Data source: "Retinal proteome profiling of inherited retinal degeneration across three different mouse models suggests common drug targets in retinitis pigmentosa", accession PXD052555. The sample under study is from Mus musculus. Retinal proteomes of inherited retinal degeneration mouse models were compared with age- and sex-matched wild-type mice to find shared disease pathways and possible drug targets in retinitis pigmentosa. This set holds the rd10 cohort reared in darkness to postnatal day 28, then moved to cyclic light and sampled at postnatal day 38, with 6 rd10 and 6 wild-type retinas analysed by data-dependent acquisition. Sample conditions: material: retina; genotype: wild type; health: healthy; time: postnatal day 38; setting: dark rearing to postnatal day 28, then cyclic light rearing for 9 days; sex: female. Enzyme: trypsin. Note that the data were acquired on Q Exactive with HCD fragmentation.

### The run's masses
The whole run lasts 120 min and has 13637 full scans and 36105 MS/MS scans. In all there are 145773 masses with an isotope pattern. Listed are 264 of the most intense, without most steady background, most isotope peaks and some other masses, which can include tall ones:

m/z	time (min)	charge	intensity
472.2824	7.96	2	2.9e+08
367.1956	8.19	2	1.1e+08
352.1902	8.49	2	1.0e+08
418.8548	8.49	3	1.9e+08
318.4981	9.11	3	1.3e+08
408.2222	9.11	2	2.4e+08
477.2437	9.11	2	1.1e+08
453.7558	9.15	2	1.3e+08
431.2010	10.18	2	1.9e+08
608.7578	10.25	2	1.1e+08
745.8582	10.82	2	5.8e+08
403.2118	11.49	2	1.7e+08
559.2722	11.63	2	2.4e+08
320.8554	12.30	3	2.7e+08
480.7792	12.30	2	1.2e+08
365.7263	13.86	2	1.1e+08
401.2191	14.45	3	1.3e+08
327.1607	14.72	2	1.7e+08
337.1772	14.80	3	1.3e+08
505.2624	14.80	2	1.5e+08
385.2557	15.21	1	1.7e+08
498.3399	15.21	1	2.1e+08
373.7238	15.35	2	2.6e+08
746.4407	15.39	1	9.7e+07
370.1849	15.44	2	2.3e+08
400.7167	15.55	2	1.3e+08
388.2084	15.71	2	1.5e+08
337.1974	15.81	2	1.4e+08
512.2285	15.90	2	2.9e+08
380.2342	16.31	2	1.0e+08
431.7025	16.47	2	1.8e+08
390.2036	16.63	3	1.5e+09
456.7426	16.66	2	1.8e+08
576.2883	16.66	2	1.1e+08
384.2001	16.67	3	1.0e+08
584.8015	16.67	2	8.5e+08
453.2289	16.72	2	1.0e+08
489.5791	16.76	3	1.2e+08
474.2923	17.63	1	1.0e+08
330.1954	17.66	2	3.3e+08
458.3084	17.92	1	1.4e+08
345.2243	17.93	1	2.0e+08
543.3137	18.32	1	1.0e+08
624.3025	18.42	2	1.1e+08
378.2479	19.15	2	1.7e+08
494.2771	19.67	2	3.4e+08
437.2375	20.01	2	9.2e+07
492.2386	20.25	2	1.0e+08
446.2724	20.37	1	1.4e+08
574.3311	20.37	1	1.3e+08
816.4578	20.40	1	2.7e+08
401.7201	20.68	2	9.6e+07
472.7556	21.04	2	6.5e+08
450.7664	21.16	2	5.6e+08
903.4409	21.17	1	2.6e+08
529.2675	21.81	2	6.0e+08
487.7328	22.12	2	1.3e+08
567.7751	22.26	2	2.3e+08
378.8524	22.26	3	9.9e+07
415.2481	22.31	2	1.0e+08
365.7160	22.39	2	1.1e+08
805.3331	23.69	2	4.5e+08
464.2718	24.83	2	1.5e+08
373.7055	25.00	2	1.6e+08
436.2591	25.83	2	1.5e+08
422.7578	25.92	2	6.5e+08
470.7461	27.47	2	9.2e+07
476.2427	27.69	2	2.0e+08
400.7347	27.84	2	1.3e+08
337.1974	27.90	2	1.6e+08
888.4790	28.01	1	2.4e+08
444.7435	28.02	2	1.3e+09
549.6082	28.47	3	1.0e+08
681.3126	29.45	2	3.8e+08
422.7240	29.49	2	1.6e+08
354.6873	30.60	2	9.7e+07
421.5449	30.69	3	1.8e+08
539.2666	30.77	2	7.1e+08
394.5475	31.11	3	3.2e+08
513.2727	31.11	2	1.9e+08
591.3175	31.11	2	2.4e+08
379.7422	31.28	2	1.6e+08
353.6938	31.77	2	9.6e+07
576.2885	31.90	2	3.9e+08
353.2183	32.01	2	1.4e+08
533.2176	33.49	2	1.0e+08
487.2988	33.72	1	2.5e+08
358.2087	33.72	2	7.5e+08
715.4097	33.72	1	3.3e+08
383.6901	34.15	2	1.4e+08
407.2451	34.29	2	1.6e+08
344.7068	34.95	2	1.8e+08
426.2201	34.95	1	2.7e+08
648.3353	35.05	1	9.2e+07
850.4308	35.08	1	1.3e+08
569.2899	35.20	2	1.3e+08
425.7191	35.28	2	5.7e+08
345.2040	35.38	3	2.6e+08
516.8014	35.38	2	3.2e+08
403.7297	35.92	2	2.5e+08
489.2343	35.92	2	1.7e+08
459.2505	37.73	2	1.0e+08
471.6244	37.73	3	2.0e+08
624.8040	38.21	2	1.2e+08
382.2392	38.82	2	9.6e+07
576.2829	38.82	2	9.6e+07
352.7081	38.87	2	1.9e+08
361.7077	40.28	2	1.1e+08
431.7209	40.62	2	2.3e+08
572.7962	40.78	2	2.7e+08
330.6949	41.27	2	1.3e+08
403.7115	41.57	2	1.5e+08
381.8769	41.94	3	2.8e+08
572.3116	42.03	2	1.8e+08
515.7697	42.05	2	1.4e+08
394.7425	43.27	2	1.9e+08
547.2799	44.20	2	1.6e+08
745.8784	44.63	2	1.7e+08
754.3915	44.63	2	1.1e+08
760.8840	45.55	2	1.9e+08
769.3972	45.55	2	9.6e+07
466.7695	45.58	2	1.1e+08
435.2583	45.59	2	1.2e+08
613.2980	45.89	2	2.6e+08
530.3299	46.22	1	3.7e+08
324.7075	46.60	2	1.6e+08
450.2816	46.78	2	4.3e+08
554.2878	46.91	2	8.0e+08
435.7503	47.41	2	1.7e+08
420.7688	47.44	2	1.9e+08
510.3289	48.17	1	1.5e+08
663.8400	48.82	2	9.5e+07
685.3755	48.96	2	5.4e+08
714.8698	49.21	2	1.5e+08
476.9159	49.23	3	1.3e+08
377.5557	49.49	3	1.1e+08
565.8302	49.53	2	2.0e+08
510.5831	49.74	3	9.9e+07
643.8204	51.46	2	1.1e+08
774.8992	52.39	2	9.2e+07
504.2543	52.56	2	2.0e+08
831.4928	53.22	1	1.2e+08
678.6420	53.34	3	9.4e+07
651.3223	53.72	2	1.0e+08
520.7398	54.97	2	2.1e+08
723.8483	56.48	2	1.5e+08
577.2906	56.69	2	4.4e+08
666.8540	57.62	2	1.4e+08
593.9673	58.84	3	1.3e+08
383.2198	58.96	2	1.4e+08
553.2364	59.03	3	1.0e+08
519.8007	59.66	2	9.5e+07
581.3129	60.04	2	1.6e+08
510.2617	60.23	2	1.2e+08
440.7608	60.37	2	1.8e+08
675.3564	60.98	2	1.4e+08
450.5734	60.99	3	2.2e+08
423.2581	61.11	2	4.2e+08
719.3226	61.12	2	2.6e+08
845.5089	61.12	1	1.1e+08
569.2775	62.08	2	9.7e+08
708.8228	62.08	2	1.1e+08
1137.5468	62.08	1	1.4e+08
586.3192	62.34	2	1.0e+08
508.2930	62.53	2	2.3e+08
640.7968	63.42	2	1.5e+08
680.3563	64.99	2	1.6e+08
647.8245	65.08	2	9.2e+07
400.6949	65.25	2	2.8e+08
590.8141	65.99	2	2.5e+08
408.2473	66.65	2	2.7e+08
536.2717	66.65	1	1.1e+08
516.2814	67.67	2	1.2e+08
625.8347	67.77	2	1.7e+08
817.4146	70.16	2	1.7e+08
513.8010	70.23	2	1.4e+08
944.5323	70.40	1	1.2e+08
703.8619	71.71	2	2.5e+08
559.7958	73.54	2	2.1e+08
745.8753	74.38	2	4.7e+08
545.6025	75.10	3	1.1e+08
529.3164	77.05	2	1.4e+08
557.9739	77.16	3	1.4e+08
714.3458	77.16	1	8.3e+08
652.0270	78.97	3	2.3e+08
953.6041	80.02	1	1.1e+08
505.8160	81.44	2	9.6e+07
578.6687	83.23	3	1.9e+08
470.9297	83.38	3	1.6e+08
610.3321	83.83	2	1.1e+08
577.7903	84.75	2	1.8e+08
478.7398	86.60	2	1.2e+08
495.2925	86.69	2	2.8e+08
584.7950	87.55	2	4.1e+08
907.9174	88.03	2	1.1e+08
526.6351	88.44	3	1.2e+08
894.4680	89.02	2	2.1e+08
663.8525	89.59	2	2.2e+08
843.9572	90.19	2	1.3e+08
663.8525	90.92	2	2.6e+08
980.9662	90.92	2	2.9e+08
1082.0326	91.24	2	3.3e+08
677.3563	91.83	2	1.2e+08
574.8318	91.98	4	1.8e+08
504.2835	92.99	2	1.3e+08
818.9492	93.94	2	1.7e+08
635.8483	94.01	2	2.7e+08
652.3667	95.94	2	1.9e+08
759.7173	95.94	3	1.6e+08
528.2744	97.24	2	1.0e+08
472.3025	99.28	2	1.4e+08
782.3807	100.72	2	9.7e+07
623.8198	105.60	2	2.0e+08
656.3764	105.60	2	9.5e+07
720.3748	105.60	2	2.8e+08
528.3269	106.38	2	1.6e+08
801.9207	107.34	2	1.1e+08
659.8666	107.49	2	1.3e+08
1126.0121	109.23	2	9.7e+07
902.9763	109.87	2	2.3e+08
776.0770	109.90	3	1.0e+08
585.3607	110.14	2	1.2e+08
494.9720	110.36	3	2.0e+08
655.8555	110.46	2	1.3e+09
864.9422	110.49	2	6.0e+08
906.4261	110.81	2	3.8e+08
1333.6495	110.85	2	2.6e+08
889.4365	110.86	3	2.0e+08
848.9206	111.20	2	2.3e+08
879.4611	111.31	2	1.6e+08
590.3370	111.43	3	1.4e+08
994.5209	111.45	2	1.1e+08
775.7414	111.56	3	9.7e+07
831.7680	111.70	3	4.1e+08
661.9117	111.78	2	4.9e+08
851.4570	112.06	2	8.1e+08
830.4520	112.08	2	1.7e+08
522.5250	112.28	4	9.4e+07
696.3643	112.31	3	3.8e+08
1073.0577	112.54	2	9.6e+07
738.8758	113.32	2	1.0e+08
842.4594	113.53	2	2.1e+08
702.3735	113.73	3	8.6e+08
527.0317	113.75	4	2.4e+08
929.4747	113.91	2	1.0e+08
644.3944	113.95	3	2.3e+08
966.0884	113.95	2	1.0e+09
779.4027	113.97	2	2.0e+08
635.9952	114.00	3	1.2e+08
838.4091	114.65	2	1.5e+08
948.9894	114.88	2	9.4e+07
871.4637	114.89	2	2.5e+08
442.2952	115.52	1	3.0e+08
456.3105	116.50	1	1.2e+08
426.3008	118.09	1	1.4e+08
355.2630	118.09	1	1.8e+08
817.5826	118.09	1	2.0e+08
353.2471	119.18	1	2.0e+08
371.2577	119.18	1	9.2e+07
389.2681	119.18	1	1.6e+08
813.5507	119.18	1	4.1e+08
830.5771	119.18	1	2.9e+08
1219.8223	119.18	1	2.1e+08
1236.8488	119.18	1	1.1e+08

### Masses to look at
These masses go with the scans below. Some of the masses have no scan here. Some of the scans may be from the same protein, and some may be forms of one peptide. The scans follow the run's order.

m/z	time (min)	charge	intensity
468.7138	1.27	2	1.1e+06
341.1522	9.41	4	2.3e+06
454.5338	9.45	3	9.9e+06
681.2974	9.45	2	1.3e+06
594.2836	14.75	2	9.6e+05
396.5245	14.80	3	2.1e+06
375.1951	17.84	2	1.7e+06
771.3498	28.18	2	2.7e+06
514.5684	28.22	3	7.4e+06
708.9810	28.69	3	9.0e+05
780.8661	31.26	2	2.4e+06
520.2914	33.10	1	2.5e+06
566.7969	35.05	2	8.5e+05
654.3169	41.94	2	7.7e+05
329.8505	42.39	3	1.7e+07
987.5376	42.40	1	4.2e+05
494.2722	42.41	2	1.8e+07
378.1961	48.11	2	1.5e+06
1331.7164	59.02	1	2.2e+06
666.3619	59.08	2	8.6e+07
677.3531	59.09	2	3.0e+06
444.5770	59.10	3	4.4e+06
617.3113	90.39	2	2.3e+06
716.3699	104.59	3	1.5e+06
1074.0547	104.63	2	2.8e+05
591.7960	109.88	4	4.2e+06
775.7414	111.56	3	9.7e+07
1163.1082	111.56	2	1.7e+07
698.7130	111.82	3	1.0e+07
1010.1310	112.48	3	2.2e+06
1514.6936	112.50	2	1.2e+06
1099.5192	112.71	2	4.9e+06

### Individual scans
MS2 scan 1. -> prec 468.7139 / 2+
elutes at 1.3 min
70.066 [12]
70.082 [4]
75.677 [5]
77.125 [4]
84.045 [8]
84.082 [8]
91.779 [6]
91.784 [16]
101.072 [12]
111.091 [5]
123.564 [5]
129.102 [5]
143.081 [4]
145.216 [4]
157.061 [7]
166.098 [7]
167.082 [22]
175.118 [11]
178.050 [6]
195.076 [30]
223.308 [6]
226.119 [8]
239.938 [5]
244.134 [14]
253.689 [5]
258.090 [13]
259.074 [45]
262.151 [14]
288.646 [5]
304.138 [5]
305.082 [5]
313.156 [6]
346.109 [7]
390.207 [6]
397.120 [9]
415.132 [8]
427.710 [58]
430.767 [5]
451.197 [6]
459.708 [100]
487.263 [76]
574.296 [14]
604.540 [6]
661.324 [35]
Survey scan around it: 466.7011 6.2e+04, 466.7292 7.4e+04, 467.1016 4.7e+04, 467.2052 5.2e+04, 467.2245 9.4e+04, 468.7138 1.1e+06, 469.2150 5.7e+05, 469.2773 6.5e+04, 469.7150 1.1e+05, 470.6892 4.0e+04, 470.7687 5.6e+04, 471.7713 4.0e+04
Top hit: QM[+15.9949]SSPQSR (confidence 99%)
Source protein: Phosducin (Pdc, Q9QW08)
Matched peaks: y1 (175.118) | y2 (262.151) | y3 (390.207) | y4 (487.263) | y4²⁺ (244.134) | y5 (574.296) | y6 (661.324) | b2-H2O (258.090) | b2-NH3 (259.074) | b3-NH3 (346.109) | a1 (101.072) | parent-H2O²⁺ (459.708) | int PQ (226.119) | imm(P) (70.066) | imm(Q-NH3) (84.045)

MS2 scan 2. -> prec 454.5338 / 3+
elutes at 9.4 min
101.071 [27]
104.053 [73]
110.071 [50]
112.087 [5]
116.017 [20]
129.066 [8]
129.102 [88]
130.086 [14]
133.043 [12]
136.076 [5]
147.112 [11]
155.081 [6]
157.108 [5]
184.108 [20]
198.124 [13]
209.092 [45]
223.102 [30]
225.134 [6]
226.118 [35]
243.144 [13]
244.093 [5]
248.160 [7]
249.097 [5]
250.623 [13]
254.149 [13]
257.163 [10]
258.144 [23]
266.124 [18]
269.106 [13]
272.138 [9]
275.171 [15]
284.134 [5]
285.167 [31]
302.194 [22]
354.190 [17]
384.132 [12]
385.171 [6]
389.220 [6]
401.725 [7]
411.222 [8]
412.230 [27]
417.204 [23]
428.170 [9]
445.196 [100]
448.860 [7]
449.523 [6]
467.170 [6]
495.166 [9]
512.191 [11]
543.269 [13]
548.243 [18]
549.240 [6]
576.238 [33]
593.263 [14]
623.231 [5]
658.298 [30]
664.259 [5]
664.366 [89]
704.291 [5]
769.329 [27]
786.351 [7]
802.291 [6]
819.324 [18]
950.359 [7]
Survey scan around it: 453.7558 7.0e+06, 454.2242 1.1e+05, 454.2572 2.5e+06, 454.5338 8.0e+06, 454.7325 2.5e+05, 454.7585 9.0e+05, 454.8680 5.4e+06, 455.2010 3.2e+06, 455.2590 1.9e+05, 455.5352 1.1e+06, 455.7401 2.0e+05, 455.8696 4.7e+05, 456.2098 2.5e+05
Top hit: RQC[+57.0215]MQDMHQK (confidence 99%)
Source protein: Phosducin (Pdc, Q9QW08)
Matched peaks: y1 (147.112) | y2 (275.171) | y3 (412.230) | y4 (543.269) | y4²⁺ (272.138) | y5 (658.298) | y6 (786.351) | b2 (285.167) | b3 (445.196) | b3²⁺ (223.102) | b4 (576.238) | b5 (704.291) | b6 (819.324) | b7 (950.359) | y1-H2O (129.102) | y1-NH3 (130.086) | y2-H2O (257.163) | y2-NH3 (258.144) | y6-NH3 (769.329) | y6-NH3²⁺ (385.171) | b3-NH3 (428.170) | b6-NH3 (802.291) | b7-NH3²⁺ (467.170) | a3 (417.204) | a4 (548.243) | parent-NH3³⁺ (448.860) | int QD (244.093) | int HQ (266.124) | int MH (269.106) | int DMH (384.132) | int QDMH (512.191) | imm(Q) (101.071) | imm(M) (104.053) | imm(H) (110.071) | imm(R-NH3) (112.087) | imm(C(cam)) (133.043)

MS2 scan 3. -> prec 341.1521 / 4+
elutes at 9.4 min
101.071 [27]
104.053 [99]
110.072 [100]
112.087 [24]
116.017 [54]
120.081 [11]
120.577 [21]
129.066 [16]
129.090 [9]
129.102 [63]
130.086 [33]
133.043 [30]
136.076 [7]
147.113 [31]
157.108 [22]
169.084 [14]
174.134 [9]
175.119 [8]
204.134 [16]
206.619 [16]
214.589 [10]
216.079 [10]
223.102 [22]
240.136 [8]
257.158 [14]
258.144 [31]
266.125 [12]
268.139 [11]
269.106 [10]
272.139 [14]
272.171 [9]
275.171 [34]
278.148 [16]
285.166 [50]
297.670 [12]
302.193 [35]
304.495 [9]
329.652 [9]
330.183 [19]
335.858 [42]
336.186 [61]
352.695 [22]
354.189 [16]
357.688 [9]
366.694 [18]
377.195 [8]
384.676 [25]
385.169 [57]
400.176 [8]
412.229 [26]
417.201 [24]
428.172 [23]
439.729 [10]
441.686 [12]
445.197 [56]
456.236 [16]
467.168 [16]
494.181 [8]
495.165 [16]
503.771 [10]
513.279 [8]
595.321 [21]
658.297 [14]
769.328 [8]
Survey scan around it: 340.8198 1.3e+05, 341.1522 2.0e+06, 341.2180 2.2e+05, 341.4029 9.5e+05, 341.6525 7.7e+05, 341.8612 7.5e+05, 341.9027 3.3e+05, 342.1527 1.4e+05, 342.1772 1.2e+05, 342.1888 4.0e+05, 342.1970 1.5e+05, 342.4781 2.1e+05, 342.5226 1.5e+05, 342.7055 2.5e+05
The same neutral mass as scan 2, at another charge and at about the same time. Shared peaks include scan 2's b2, b3, b3²⁺, y1, y2, y3, y4²⁺ and y5.
Top hit: RQC[+57.0215]MQDMHQK (confidence 99%)
Source protein: Phosducin (Pdc, Q9QW08)
Matched peaks: y1 (147.113) | y2 (275.171) | y3 (412.229) | y3²⁺ (206.619) | y4²⁺ (272.139) | y5 (658.297) | y5²⁺ (329.652) | b2 (285.166) | b3 (445.197) | b3²⁺ (223.102) | y1-H2O (129.102) | y1-NH3 (130.086) | y2-H2O (257.158) | y2-NH3 (258.144) | y6-NH3 (769.328) | y6-H2O²⁺ (384.676) | y6-NH3²⁺ (385.169) | b2-NH3 (268.139) | b3-NH3 (428.172) | b3-NH3²⁺ (214.589) | b7-NH3²⁺ (467.168) | a3 (417.201) | int HQ (266.125) | int MH (269.106) | imm(Q) (101.071) | imm(M) (104.053) | imm(H) (110.072) | imm(R-NH3) (112.087) | imm(C(cam)) (133.043)

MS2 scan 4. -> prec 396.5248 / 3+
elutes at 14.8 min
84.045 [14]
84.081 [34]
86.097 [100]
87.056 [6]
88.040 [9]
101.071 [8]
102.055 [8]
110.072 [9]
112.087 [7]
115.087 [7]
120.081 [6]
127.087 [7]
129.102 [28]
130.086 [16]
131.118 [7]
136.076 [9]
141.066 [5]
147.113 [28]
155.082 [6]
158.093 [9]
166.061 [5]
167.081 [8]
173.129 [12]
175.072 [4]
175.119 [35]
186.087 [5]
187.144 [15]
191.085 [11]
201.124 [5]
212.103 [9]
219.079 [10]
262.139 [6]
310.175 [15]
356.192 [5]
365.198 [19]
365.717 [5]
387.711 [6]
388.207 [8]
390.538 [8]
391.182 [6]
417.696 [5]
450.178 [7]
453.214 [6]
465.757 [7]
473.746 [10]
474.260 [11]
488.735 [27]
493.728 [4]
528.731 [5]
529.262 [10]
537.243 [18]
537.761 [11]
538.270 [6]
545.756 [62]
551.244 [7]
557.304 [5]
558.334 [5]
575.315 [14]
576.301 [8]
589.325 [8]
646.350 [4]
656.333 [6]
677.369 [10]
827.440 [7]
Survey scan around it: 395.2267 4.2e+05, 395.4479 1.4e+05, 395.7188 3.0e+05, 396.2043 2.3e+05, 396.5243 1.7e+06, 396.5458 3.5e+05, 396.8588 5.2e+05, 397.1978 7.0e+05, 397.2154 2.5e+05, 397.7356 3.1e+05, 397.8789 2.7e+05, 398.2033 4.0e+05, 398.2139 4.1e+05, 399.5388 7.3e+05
Top hit: PNAAIRDC[+57.0215]DR (confidence 99%)
Source protein: Hsc70-interacting protein (St13, Q99L47)
Matched peaks: y1 (175.119) | y3 (450.178) | y6²⁺ (417.696) | y7²⁺ (453.214) | y8²⁺ (488.735) | y9²⁺ (545.756) | b2 (212.103) | y1-NH3 (158.093) | y9-NH3²⁺ (537.243) | imm(L/I) (86.097) | imm(N) (87.056) | imm(D) (88.040) | imm(R-NH3) (112.087)

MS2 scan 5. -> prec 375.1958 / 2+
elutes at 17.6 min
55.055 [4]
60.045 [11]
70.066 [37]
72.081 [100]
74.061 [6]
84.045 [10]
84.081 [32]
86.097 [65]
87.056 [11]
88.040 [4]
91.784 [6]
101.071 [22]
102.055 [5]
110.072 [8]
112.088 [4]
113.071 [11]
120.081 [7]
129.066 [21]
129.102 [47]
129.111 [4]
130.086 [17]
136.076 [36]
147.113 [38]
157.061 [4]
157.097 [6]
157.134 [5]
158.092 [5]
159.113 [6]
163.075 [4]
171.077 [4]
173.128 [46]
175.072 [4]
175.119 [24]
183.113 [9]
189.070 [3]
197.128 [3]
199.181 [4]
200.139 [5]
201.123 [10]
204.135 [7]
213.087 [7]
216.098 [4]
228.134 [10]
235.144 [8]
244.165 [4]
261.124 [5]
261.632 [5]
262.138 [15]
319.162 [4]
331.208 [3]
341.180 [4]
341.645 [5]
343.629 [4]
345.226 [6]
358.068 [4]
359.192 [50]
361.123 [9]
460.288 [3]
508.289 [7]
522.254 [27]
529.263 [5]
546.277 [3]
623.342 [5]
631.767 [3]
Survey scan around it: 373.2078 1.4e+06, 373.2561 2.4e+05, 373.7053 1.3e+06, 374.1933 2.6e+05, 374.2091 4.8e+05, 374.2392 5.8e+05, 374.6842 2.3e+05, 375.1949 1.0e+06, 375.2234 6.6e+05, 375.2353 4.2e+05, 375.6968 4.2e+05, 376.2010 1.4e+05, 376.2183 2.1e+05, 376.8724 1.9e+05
Top hit: AGVYPDK (confidence 99%)
Source protein: Dynamin-3 (Dnm3, Q8BZ98)
Matched peaks: y1 (147.113) | y2 (262.138) | y3 (359.192) | y4 (522.254) | y4²⁺ (261.632) | b2 (129.066) | b3 (228.134) | y1-H2O (129.102) | y1-NH3 (130.086) | y3-H2O (341.180) | a2 (101.071) | a3 (200.139) | int GV (157.097) | int PD (213.087) | int YP (261.124) | imm(P) (70.066) | imm(V) (72.081) | imm(K-NH3) (84.081) | imm(D) (88.040) | imm(Y) (136.076)

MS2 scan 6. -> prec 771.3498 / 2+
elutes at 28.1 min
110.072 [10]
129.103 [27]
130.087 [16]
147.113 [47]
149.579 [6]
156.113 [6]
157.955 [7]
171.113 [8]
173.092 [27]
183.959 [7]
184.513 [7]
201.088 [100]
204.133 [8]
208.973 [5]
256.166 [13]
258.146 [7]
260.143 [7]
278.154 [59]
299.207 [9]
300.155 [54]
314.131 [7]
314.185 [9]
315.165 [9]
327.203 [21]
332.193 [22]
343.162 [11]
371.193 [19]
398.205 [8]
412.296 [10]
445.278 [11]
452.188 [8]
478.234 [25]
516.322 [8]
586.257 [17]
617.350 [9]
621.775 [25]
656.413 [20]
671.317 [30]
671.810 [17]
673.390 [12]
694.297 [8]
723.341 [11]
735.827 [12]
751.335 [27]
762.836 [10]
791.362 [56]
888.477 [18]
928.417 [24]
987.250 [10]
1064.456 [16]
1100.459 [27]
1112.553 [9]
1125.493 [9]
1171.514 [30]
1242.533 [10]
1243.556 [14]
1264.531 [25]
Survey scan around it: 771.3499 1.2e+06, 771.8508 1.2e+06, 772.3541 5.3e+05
Top hit: AEVAAGDHPTDAEMK (confidence 99%)
Source protein: Peptidyl-prolyl cis-trans isomerase FKBP4 (Fkbp4, P30416)
Matched peaks: y1 (147.113) | y2 (278.154) | y4 (478.234) | y6 (694.297) | y7 (791.362) | y8 (928.417) | y10 (1100.459) | y11 (1171.514) | y11²⁺ (586.257) | y12 (1242.533) | y12²⁺ (621.775) | y13²⁺ (671.317) | y14²⁺ (735.827) | b2 (201.088) | b3 (300.155) | b4 (371.193) | b8 (751.335) | b11 (1064.456) | b13 (1264.531) | y1-H2O (129.103) | y1-NH3 (130.087) | y2-H2O (260.143) | a2 (173.092) | a8 (723.341) | parent-NH3²⁺ (762.836) | int VA (171.113) | imm(H) (110.072)

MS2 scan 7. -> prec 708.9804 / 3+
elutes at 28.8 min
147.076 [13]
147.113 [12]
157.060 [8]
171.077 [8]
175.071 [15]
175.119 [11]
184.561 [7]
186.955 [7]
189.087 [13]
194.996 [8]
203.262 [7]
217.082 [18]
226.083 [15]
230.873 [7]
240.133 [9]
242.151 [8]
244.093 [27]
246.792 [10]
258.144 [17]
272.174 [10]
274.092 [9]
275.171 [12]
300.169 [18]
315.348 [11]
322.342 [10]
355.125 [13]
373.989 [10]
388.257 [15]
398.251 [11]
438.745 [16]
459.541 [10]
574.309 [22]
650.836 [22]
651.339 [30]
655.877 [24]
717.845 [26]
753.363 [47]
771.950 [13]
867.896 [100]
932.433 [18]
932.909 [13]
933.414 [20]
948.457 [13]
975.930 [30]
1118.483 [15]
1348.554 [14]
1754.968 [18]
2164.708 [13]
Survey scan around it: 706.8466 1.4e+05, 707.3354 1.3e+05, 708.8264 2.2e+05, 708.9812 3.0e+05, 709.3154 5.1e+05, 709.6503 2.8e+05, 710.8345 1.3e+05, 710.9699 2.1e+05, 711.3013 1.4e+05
Top hit: SSSEGGDAGNDTRN[+0.9840]TTADLQK (confidence 45%) / SSSEGGDAGN[+0.9840]DTRNTTADLQK (confidence 40%)
The doubt is over which residue is modified.
Source protein: Hepatoma-derived growth factor-related protein 3 (Hdgfl3, Q9JMG7)
Matched peaks for the leading candidate: y1 (147.113) | y2 (275.171) | y3 (388.257) | y13²⁺ (717.845) | y14²⁺ (753.363) | y17²⁺ (867.896) | y19²⁺ (975.930) | b2 (175.071) | y2-NH3 (258.144) | b2-H2O (157.060) | b3-H2O (244.093) | a2 (147.076) | int SE-CO (189.087) | int SE (217.082) | int LQ (242.151)

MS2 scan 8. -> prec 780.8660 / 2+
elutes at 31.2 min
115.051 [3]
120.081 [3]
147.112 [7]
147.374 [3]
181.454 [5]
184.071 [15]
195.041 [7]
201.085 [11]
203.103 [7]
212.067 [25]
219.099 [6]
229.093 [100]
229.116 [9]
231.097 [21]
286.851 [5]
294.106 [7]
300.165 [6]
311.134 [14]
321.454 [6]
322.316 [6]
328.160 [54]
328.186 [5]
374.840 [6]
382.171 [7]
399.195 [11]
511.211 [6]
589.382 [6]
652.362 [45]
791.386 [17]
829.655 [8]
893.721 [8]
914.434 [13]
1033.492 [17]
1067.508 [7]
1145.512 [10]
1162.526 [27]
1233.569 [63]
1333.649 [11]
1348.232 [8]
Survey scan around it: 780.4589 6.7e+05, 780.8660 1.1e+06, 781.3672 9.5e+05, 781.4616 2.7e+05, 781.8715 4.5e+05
Top hit: NNVAENQSRVETEA (confidence 90%)
Source protein: Peptidyl-prolyl cis-trans isomerase FKBP4 (Fkbp4, P30416)
Matched peaks: y2 (219.099) | y7 (791.386) | y9 (1033.492) | y10 (1162.526) | y11 (1233.569) | b2 (229.093) | b3 (328.160) | b4 (399.195) | y2-H2O (201.085) | y10-NH3 (1145.512) | b2-NH3 (212.067) | b3-NH3 (311.134) | b4-NH3 (382.171) | b5-NH3 (511.211) | a3 (300.165) | int ET-CO (203.103) | int VE (229.116) | int ET (231.097)

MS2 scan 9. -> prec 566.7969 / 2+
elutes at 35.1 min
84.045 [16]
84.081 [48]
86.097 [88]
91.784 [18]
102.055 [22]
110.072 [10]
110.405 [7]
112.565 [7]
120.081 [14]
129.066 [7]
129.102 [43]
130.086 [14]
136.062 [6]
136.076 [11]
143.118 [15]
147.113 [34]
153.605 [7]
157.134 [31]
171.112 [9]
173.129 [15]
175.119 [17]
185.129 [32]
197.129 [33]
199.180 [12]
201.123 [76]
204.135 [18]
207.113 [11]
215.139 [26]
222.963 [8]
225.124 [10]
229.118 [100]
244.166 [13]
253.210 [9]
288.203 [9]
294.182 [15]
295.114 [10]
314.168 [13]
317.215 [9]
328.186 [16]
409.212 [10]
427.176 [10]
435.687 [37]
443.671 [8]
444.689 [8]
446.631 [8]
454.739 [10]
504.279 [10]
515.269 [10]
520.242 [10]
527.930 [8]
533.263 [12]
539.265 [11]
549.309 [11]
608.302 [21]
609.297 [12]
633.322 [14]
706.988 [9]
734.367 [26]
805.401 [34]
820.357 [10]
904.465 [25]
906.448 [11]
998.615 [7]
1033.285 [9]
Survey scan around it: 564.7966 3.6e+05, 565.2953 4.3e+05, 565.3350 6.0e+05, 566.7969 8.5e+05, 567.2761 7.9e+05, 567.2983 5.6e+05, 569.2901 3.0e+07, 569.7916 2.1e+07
Top hit: VEVATEETVR (confidence 99%)
Source protein: Erythrocyte membrane protein band 4.1 like 1 (Epb41l1, E9PV14)
Matched peaks: y1 (175.119) | y4 (504.279) | y5 (633.322) | y6 (734.367) | y7 (805.401) | y8 (904.465) | b2 (229.118) | b3 (328.186) | a2 (201.123) | imm(E-H2O) (84.045) | imm(E) (102.055)

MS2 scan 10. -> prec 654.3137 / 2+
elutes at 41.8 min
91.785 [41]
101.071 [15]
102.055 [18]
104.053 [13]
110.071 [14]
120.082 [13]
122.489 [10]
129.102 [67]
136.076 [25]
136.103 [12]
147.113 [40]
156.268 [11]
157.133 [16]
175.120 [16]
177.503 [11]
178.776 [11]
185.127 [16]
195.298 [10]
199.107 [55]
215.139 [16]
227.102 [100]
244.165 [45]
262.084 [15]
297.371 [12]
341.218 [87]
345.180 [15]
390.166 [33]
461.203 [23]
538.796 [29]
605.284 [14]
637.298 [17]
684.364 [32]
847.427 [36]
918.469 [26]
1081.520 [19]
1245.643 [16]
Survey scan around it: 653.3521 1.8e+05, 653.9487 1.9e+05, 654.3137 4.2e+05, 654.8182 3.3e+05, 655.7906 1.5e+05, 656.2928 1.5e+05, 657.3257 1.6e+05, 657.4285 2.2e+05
Top hit: PEYAYGAAGSPPK (confidence 90%)
Source protein: Peptidyl-prolyl cis-trans isomerase FKBP4 (Fkbp4, P30416)
Matched peaks: y1 (147.113) | y2 (244.165) | y3 (341.218) | y8 (684.364) | y9 (847.427) | y10 (918.469) | y11 (1081.520) | b2 (227.102) | b3 (390.166) | b4 (461.203) | y1-H2O (129.102) | a2 (199.107) | imm(E) (102.055) | imm(Y) (136.076)

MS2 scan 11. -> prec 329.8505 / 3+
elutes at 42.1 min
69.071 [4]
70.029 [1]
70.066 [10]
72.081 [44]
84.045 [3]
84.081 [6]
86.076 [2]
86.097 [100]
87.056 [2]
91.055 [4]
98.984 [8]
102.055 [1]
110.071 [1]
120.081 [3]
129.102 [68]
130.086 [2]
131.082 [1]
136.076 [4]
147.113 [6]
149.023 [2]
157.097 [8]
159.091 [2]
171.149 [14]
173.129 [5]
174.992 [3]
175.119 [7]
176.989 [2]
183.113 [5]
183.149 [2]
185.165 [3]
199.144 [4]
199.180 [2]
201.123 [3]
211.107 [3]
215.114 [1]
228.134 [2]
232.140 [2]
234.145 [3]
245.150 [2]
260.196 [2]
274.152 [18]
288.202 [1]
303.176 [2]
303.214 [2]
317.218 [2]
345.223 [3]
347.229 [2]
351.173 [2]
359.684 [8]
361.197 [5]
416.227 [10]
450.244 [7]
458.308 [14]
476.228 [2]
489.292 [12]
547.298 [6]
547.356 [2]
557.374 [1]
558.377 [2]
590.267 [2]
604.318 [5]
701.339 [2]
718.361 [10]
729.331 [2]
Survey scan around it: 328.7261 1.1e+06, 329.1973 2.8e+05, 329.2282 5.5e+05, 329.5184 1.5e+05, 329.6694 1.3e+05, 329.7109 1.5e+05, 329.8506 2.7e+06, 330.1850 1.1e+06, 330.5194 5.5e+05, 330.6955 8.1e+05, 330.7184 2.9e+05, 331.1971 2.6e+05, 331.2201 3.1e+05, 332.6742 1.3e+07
Top hit: GVINDWRK (confidence 99%)
Source protein: Phosducin (Pdc, Q9QW08)
Matched peaks: y1 (147.113) | y2 (303.214) | y3 (489.292) | y3²⁺ (245.150) | y4 (604.318) | y5 (718.361) | y5²⁺ (359.684) | y6²⁺ (416.227) | b2 (157.097) | y1-NH3 (130.086) | y5-NH3 (701.339) | y5-NH3²⁺ (351.173) | a2 (129.102) | int IN (228.134) | imm(V) (72.081) | imm(K-NH3) (84.081) | imm(L/I) (86.097) | imm(N) (87.056) | imm(W) (159.091)

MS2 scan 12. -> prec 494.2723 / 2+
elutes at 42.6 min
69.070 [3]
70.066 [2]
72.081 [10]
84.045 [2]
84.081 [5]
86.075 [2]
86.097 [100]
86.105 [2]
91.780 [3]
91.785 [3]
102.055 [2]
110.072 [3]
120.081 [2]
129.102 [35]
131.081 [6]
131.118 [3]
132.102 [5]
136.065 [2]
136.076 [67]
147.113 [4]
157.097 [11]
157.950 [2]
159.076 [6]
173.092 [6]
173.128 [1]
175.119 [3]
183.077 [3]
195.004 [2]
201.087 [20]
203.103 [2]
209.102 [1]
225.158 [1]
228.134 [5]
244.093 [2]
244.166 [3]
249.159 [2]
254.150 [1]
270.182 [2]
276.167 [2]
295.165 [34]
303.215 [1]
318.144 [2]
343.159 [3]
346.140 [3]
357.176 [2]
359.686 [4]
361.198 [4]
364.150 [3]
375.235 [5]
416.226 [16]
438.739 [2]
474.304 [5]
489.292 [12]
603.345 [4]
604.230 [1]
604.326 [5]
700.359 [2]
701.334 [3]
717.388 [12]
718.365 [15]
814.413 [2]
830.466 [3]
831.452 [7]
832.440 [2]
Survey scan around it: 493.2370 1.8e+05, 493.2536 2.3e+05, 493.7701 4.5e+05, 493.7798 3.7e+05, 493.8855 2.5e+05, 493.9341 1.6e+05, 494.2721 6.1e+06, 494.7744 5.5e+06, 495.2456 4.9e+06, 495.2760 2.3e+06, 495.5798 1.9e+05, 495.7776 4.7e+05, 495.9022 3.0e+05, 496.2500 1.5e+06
Same neutral mass as scan 11, in a different charge state and at about the same time. Recurring here: that scan's b2, y1, y2, y3, y4, y5, y5²⁺ and y6²⁺.
Top hit: GVINDWRK (confidence 99%)
Source protein: Phosducin (Pdc, Q9QW08)
Matched peaks: y1 (147.113) | y2 (303.215) | y3 (489.292) | y4 (604.326) | y5 (718.365) | y5²⁺ (359.686) | y6 (831.452) | y6²⁺ (416.226) | b2 (157.097) | b3 (270.182) | y5-H2O (700.359) | y5-NH3 (701.334) | y6-NH3 (814.413) | a2 (129.102) | int IN (228.134) | int IND (343.159) | imm(V) (72.081) | imm(K-NH3) (84.081) | imm(L/I) (86.097)

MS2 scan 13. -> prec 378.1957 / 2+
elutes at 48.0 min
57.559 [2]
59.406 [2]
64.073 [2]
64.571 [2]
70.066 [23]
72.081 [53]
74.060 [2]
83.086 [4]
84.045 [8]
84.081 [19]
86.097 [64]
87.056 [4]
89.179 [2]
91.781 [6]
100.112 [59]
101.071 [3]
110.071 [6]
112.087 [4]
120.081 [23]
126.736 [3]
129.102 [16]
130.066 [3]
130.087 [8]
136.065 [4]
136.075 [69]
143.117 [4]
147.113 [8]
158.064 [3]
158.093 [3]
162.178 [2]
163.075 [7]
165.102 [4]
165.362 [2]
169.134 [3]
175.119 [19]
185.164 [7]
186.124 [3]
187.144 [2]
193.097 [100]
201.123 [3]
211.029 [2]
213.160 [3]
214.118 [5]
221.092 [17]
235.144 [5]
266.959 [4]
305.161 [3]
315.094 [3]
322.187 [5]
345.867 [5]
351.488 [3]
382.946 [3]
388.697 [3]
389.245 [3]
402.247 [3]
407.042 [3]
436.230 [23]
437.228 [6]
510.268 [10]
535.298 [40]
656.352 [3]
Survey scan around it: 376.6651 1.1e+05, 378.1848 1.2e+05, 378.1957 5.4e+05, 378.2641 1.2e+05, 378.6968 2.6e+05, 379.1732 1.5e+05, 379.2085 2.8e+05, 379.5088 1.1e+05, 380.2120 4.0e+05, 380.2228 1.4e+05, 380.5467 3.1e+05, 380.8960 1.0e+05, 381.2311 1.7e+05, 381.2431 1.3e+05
Top hit: GYVFGGR (confidence 80%)
Source protein: Kelch domain-containing protein 1 (Klhdc1, Q80YG3), if the peptide is right
Matched peaks: y1 (175.119) | y4 (436.230) | y5 (535.298) | b2 (221.092) | y1-NH3 (158.093) | a2 (193.097) | imm(V) (72.081) | imm(R-NH3) (112.087) | imm(F) (120.081) | imm(Y) (136.075)

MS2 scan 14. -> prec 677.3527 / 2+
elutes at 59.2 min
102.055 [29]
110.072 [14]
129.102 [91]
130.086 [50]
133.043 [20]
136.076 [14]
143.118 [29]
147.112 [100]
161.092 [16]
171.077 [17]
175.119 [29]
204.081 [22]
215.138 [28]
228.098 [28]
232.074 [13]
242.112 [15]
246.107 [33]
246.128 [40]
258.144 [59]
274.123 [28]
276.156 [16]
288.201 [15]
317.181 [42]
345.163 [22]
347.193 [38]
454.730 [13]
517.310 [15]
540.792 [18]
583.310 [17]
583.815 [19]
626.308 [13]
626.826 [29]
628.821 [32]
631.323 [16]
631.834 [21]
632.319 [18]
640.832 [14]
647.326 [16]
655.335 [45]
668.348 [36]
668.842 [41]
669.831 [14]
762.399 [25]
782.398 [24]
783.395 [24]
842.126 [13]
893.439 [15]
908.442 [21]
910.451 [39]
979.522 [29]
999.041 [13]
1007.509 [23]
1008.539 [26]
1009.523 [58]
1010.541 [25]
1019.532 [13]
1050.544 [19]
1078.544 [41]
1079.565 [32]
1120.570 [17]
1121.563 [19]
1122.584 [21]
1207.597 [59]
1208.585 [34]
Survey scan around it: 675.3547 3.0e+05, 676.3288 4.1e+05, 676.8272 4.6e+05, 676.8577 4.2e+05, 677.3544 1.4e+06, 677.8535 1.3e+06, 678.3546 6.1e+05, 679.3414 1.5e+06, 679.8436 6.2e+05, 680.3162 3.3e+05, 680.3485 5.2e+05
Top hit: unknown

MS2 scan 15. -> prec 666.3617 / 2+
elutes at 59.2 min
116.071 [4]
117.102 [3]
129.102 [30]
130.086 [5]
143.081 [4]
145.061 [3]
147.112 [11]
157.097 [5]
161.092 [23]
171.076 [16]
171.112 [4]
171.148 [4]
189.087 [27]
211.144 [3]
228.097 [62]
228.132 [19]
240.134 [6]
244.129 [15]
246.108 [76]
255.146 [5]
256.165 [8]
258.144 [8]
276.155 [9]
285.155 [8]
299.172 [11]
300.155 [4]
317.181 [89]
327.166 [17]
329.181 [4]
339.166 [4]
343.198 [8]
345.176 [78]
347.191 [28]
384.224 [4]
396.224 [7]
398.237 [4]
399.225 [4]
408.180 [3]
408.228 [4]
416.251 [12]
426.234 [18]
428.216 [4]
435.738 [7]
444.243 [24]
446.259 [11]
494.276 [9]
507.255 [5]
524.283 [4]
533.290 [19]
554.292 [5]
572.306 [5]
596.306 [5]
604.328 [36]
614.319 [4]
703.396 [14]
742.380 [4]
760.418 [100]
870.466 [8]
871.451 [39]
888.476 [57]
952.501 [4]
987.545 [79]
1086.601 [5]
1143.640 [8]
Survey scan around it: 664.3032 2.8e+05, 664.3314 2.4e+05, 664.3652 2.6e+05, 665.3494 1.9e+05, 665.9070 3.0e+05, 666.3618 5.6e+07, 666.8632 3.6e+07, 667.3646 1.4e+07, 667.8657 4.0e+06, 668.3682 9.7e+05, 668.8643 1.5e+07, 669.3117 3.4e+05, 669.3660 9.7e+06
Top hit: TSGVVQGVASVAEK (confidence 99%)
Source protein: Beta-synuclein (Sncb, Q91ZZ3)
Matched peaks: y1 (147.112) | y2 (276.155) | y3 (347.191) | y4 (446.259) | y5 (533.290) | y6 (604.328) | y7 (703.396) | y8 (760.418) | y9 (888.476) | y10 (987.545) | y10²⁺ (494.276) | y12 (1143.640) | b2 (189.087) | b3 (246.108) | b4 (345.176) | b5 (444.243) | b6 (572.306) | y1-H2O (129.102) | y1-NH3 (130.086) | y2-H2O (258.144) | y3-H2O (329.181) | y7-H2O²⁺ (343.198) | y9-H2O (870.466) | y9-NH3 (871.451) | y9-H2O²⁺ (435.738) | b2-H2O (171.076) | b3-H2O (228.097) | b4-H2O (327.166) | b5-H2O (426.234) | b6-H2O (554.292) | a2 (161.092) | a4 (317.181) | a5 (416.251) | int SG (145.061) | int GV (157.097) | int VA (171.112) | int VQ (228.132) | int SGV (244.129) | int GVV (256.165) | int VQG (285.155) | int VAE (300.155) | int GVVQ (384.224)

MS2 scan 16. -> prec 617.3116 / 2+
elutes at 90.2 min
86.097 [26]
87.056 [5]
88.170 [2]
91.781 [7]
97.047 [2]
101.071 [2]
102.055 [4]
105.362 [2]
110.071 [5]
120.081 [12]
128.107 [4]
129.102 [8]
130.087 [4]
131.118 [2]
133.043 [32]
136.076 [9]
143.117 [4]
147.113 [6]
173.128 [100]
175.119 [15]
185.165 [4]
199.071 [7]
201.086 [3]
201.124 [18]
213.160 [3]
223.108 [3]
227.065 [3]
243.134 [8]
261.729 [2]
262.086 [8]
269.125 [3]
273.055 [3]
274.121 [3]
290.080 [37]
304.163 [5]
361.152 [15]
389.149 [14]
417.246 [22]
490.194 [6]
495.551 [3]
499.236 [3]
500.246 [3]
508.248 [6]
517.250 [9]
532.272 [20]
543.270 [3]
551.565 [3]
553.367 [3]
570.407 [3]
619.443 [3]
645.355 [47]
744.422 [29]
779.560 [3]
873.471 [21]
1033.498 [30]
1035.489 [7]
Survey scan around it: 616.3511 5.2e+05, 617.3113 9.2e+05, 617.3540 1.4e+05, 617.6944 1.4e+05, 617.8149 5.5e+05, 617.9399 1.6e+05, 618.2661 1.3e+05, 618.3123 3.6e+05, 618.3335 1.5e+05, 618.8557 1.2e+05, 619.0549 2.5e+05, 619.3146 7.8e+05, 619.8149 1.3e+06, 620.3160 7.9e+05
Top hit: SIC[+57.0215]EVLDLER (confidence 99%)
Source protein: Protein DEK (Dek, Q7TNV0)
Matched peaks: y1 (175.119) | y2 (304.163) | y3 (417.246) | y4 (532.272) | y5 (645.355) | y6 (744.422) | y7 (873.471) | y8 (1033.498) | y8²⁺ (517.250) | b2 (201.124) | b3 (361.152) | b4 (490.194) | y8-H2O²⁺ (508.248) | a2 (173.128) | int VL-CO (185.165) | int VL (213.160) | int LE (243.134) | int C[+57.0215]E-CO (262.086) | int IC[+57.0215] (274.121) | int C[+57.0215]E (290.080) | int C[+57.0215]EV (389.149) | imm(L/I) (86.097) | imm(E) (102.055) | imm(C(cam)) (133.043)

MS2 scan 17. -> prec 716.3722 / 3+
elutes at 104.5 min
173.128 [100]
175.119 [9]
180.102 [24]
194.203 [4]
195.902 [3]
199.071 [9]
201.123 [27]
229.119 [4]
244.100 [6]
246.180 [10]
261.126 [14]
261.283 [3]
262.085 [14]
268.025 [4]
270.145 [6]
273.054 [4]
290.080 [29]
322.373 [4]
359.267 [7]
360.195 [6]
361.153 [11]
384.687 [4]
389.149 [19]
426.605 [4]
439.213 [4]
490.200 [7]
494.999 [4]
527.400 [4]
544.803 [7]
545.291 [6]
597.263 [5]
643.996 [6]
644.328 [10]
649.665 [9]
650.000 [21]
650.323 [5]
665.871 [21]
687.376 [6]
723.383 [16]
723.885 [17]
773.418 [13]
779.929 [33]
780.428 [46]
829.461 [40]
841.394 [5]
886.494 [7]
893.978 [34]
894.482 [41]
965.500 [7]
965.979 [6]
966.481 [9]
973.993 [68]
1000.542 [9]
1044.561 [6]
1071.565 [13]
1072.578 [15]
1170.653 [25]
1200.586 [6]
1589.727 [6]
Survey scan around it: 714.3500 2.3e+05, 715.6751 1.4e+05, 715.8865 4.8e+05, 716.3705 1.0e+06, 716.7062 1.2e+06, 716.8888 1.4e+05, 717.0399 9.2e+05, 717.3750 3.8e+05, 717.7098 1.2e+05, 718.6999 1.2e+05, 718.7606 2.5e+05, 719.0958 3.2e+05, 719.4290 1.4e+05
Against scan 16, the neutral mass is about 913.49 Da heavier. The peaks in common include that scan's b2, b3 and b4. Moved by the same mass, divided by the ion's charge: that scan's y8²⁺ to 973.993 (y17²⁺ here).
Top hit: SIC[+57.0215]EVLDLERSGVNSELVK (confidence 99%)
Source protein: Protein DEK (Dek, Q7TNV0)
Matched peaks: y2 (246.180) | y3 (359.267) | y10²⁺ (544.803) | y12²⁺ (665.871) | y13²⁺ (723.383) | y14²⁺ (779.929) | y15²⁺ (829.461) | y16²⁺ (893.978) | y17²⁺ (973.993) | y17³⁺ (649.665) | b2 (201.123) | b3 (361.153) | b4 (490.200) | y10-NH3 (1071.565) | y17-NH3²⁺ (965.500) | a2 (173.128) | int EV (229.119) | int C[+57.0215]E-CO (262.085) | int C[+57.0215]E (290.080) | int C[+57.0215]EV (389.149) | y17³⁺ 13C (650.000) | y13²⁺ 13C (723.885) | y14²⁺ 13C (780.428) | y16²⁺ 13C (894.482)

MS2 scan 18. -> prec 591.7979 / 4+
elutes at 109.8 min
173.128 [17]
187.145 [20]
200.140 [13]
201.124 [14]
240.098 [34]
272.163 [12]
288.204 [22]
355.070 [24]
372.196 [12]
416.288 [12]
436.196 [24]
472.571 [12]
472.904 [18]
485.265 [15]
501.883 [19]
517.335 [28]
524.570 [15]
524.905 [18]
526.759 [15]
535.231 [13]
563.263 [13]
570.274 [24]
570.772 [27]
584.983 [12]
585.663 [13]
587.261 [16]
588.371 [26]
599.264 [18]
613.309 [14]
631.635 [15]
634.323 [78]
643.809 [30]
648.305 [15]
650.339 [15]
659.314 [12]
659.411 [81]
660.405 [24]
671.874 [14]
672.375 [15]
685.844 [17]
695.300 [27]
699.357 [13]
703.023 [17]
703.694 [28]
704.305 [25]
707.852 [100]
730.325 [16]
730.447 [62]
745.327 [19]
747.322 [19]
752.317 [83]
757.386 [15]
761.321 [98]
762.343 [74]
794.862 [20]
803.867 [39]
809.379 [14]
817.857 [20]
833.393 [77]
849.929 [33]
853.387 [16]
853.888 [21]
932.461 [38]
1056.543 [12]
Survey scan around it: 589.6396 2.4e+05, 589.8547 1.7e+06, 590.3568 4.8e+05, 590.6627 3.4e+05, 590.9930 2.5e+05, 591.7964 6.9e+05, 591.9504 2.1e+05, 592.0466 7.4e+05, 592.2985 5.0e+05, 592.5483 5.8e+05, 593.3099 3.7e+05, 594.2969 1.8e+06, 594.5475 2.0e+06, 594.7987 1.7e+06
Top hit: unknown

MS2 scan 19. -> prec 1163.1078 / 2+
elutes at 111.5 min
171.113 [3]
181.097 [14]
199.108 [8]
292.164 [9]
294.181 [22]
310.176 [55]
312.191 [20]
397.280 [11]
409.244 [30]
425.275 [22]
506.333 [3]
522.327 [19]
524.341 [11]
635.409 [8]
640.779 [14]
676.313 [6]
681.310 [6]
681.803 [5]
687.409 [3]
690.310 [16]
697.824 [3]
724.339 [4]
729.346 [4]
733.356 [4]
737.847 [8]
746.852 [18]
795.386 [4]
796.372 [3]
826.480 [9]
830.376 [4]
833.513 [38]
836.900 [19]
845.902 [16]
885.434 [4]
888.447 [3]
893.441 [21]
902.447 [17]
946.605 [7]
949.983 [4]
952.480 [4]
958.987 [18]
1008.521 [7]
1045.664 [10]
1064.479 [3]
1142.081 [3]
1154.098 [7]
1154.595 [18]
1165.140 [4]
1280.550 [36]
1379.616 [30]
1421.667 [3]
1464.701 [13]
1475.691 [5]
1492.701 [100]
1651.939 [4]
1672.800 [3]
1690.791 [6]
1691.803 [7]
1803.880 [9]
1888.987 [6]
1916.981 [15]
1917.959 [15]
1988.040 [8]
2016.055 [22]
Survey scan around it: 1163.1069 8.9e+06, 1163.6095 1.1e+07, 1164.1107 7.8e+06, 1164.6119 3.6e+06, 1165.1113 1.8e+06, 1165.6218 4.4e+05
Top hit: ASNTGAGDRFSTDVLPTLLVYK (confidence 99%)
Source protein: Phosducin (Pdc, Q9QW08)
Matched peaks: y2 (310.176) | y3 (409.244) | y4 (522.327) | y5 (635.409) | y7 (833.513) | y8 (946.605) | y9 (1045.664) | y14 (1651.939) | y14²⁺ (826.480) | b9 (830.376) | b11 (1064.479) | b13 (1280.550) | b13²⁺ (640.779) | b14 (1379.616) | b14²⁺ (690.310) | b15 (1492.701) | b15²⁺ (746.852) | b16²⁺ (795.386) | b17 (1690.791) | b17²⁺ (845.902) | b18 (1803.880) | b18²⁺ (902.447) | b19 (1916.981) | b19²⁺ (958.987) | b20 (2016.055) | b20²⁺ (1008.521) | y2-H2O (292.164) | b14-H2O²⁺ (681.310) | b14-NH3²⁺ (681.803) | b15-NH3 (1475.691) | b15-H2O²⁺ (737.847) | b17-H2O (1672.800) | b17-H2O²⁺ (836.900) | b18-H2O²⁺ (893.441) | b19-H2O²⁺ (949.983) | a15 (1464.701) | a20 (1988.040) | parent-H2O²⁺ (1154.098) | parent-NH3²⁺ (1154.595) | int PT-CO (171.113) | int PT-H2O (181.097) | int PT (199.108) | int LPT-H2O (294.181) | int LPT (312.191) | int LPTL (425.275) | int PTLLV (524.341) | int PTLLVY (687.409) | b17 13C (1691.803)

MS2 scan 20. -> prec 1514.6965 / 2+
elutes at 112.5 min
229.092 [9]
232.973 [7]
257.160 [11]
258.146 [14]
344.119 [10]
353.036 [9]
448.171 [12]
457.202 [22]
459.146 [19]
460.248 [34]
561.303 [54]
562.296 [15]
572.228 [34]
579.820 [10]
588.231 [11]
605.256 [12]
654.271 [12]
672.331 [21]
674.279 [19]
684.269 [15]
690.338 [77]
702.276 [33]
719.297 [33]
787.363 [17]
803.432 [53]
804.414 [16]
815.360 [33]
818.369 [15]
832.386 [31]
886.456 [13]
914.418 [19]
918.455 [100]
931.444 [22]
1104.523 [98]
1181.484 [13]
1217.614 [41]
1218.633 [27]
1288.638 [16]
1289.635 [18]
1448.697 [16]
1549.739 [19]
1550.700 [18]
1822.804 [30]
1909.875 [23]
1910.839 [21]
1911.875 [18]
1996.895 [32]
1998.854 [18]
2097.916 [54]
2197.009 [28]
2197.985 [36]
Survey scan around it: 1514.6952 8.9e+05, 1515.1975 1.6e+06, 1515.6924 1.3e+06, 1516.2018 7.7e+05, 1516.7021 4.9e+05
Top hit: FLDDNNIVTSSGDTTC[+57.0215]ALWDIETGQQK (confidence 99%)
Source protein: Guanine nucleotide-binding protein G(I)/G(S)/G(T) subunit beta-3 (Gnb3, Q61011)
Matched peaks: y4 (460.248) | y5 (561.303) | y6 (690.338) | y7 (803.432) | y8 (918.455) | y9 (1104.523) | y10 (1217.614) | y11 (1288.638) | y12 (1448.697) | y13 (1549.739) | y16 (1822.804) | y17 (1909.875) | y18 (1996.895) | y19 (2097.916) | y20 (2197.009) | b5 (605.256) | b6 (719.297) | b7 (832.386) | b8 (931.444) | y2-H2O (257.160) | y2-NH3 (258.146) | y6-H2O (672.331) | b5-NH3 (588.231) | b6-NH3 (702.276) | b7-NH3 (815.360) | b8-NH3 (914.418) | int NN (229.092) | int DNN (344.119) | int DNNI (457.202) | int DDNN (459.146) | y11 13C (1289.635)

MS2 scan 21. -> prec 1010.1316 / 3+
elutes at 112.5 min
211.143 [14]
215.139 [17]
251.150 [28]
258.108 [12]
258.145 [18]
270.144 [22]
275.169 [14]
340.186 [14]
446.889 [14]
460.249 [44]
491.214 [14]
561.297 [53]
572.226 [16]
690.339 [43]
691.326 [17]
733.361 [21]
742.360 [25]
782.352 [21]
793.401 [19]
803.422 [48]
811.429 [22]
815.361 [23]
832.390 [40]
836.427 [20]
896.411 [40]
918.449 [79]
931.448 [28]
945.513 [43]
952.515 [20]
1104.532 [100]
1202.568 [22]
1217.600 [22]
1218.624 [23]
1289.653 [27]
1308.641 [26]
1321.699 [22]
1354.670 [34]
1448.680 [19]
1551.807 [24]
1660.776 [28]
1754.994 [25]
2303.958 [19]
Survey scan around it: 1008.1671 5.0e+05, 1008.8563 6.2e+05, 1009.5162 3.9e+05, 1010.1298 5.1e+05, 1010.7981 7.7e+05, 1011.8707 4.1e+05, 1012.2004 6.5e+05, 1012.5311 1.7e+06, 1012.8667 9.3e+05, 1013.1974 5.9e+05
The same neutral mass as scan 20, in a different charge state and at about the same time. Shared peaks include scan 20's y4, y5, y6, y7, y8, y9, y10 and y12.
Top hit: FLDDNNIVTSSGDTTC[+57.0215]ALWDIETGQQK (confidence 90%)
Source protein: Guanine nucleotide-binding protein G(I)/G(S)/G(T) subunit beta-3 (Gnb3, Q61011)
Matched peaks: y2 (275.169) | y4 (460.249) | y5 (561.297) | y6 (690.339) | y7 (803.422) | y8 (918.449) | y9 (1104.532) | y10 (1217.600) | y12 (1448.680) | b4 (491.214) | b8 (931.448) | y2-NH3 (258.145) | b7-NH3 (815.361)

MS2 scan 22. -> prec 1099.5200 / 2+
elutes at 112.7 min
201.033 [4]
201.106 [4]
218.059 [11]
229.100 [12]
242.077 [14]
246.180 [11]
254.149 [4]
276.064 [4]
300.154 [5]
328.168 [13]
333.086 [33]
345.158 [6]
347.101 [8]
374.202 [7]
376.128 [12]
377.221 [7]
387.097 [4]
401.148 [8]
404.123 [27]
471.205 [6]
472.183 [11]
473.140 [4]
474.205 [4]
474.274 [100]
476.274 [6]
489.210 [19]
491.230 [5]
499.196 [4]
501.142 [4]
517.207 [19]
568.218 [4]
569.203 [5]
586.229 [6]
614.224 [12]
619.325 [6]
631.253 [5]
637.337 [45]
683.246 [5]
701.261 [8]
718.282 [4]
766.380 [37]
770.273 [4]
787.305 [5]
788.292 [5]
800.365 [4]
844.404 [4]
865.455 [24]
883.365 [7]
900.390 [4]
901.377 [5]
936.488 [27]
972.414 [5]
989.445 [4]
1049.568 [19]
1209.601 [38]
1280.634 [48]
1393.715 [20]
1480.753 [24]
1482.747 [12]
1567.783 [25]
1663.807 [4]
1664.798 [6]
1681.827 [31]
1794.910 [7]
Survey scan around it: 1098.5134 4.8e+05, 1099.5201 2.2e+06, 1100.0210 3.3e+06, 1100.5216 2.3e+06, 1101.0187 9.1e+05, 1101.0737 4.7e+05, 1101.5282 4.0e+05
Top hit: GC[+57.0215]DALNSSLAC[+57.0215]LAVEYPMVK (confidence 99%)
Source protein: Phosducin (Pdc, Q9QW08)
Matched peaks: y2 (246.180) | y3 (377.221) | y4 (474.274) | y5 (637.337) | y6 (766.380) | y7 (865.455) | y8 (936.488) | y9 (1049.568) | y10 (1209.601) | y11 (1280.634) | y12 (1393.715) | y13 (1480.753) | y14 (1567.783) | y15 (1681.827) | y16 (1794.910) | b2 (218.059) | b3 (333.086) | b4 (404.123) | b5 (517.207) | b6 (631.253) | b7 (718.282) | y15-H2O (1663.807) | y15-NH3 (1664.798) | b5-H2O (499.196) | b6-NH3 (614.224) | b7-NH3 (701.261) | b8-H2O (787.305) | b8-NH3 (788.292) | b9-H2O (900.390) | b9-NH3 (901.377) | b10-NH3 (972.414) | a4 (376.128) | a5 (489.210) | int PM-CO (201.106) | int PM (229.100) | int C[+57.0215]D (276.064) | int DAL (300.154) | int PMV (328.168) | int LAC[+57.0215] (345.158) | int C[+57.0215]DA (347.101) | int YPMV (491.230)

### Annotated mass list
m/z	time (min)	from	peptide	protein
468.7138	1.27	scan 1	QM[+15.9949]SSPQSR	Pdc
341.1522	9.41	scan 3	RQC[+57.0215]MQDMHQK	Pdc
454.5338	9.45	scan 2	RQC[+57.0215]MQDMHQK	Pdc
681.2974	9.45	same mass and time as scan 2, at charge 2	RQC[+57.0215]MQDMHQK	Pdc
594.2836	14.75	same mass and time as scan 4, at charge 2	PNAAIRDC[+57.0215]DR	St13
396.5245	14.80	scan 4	PNAAIRDC[+57.0215]DR	St13
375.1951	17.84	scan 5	AGVYPDK	Dnm3
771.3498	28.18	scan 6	AEVAAGDHPTDAEMK	Fkbp4
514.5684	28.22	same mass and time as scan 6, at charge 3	AEVAAGDHPTDAEMK	Fkbp4
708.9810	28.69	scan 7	SSSEGGDAGNDTRN[+0.9840]TTADLQK (site uncertain)	Hdgfl3
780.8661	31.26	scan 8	NNVAENQSRVETEA	Fkbp4
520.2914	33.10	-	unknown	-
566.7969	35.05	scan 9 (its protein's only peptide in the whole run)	VEVATEETVR	Epb41l1 (rests on one peptide)
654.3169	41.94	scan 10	PEYAYGAAGSPPK	Fkbp4
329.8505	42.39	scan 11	GVINDWRK	Pdc
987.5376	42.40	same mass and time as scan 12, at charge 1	GVINDWRK	Pdc
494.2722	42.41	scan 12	GVINDWRK	Pdc
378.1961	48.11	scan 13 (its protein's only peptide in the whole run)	GYVFGGR (uncertain)	Klhdc1, if the peptide is right (rests on one peptide)
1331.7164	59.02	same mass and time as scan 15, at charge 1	TSGVVQGVASVAEK	Sncb
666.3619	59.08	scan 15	TSGVVQGVASVAEK	Sncb
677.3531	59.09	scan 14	unknown	-
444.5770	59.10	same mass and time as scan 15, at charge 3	TSGVVQGVASVAEK	Sncb
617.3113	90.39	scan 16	SIC[+57.0215]EVLDLER	Dek
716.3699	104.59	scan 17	SIC[+57.0215]EVLDLERSGVNSELVK	Dek
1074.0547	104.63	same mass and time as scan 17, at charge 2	SIC[+57.0215]EVLDLERSGVNSELVK	Dek
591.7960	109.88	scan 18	unknown	-
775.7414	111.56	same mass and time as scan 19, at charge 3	ASNTGAGDRFSTDVLPTLLVYK	Pdc
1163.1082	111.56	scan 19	ASNTGAGDRFSTDVLPTLLVYK	Pdc
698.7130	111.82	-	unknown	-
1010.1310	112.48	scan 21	FLDDNNIVTSSGDTTC[+57.0215]ALWDIETGQQK	Gnb3
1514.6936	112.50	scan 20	FLDDNNIVTSSGDTTC[+57.0215]ALWDIETGQQK	Gnb3
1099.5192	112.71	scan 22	GC[+57.0215]DALNSSLAC[+57.0215]LAVEYPMVK	Pdc

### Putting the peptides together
- Scans 1, 2, 3, 11, 12, 19 and 22: 5 peptides of Phosducin (Pdc, Q9QW08). These scans cover residues 24-31, 52-59, 93-102, 145-164 and 170-191 of its 244 residues.
- Scans 6, 8 and 10: 3 peptides of Peptidyl-prolyl cis-trans isomerase FKBP4 (Fkbp4, P30416). These scans cover residues 109-121, 427-441 and 445-458 of its 458 residues.
- Scans 16 and 17: 2 peptides of Protein DEK (Dek, Q7TNV0). These scans cover residues 163-181 of its 380 residues.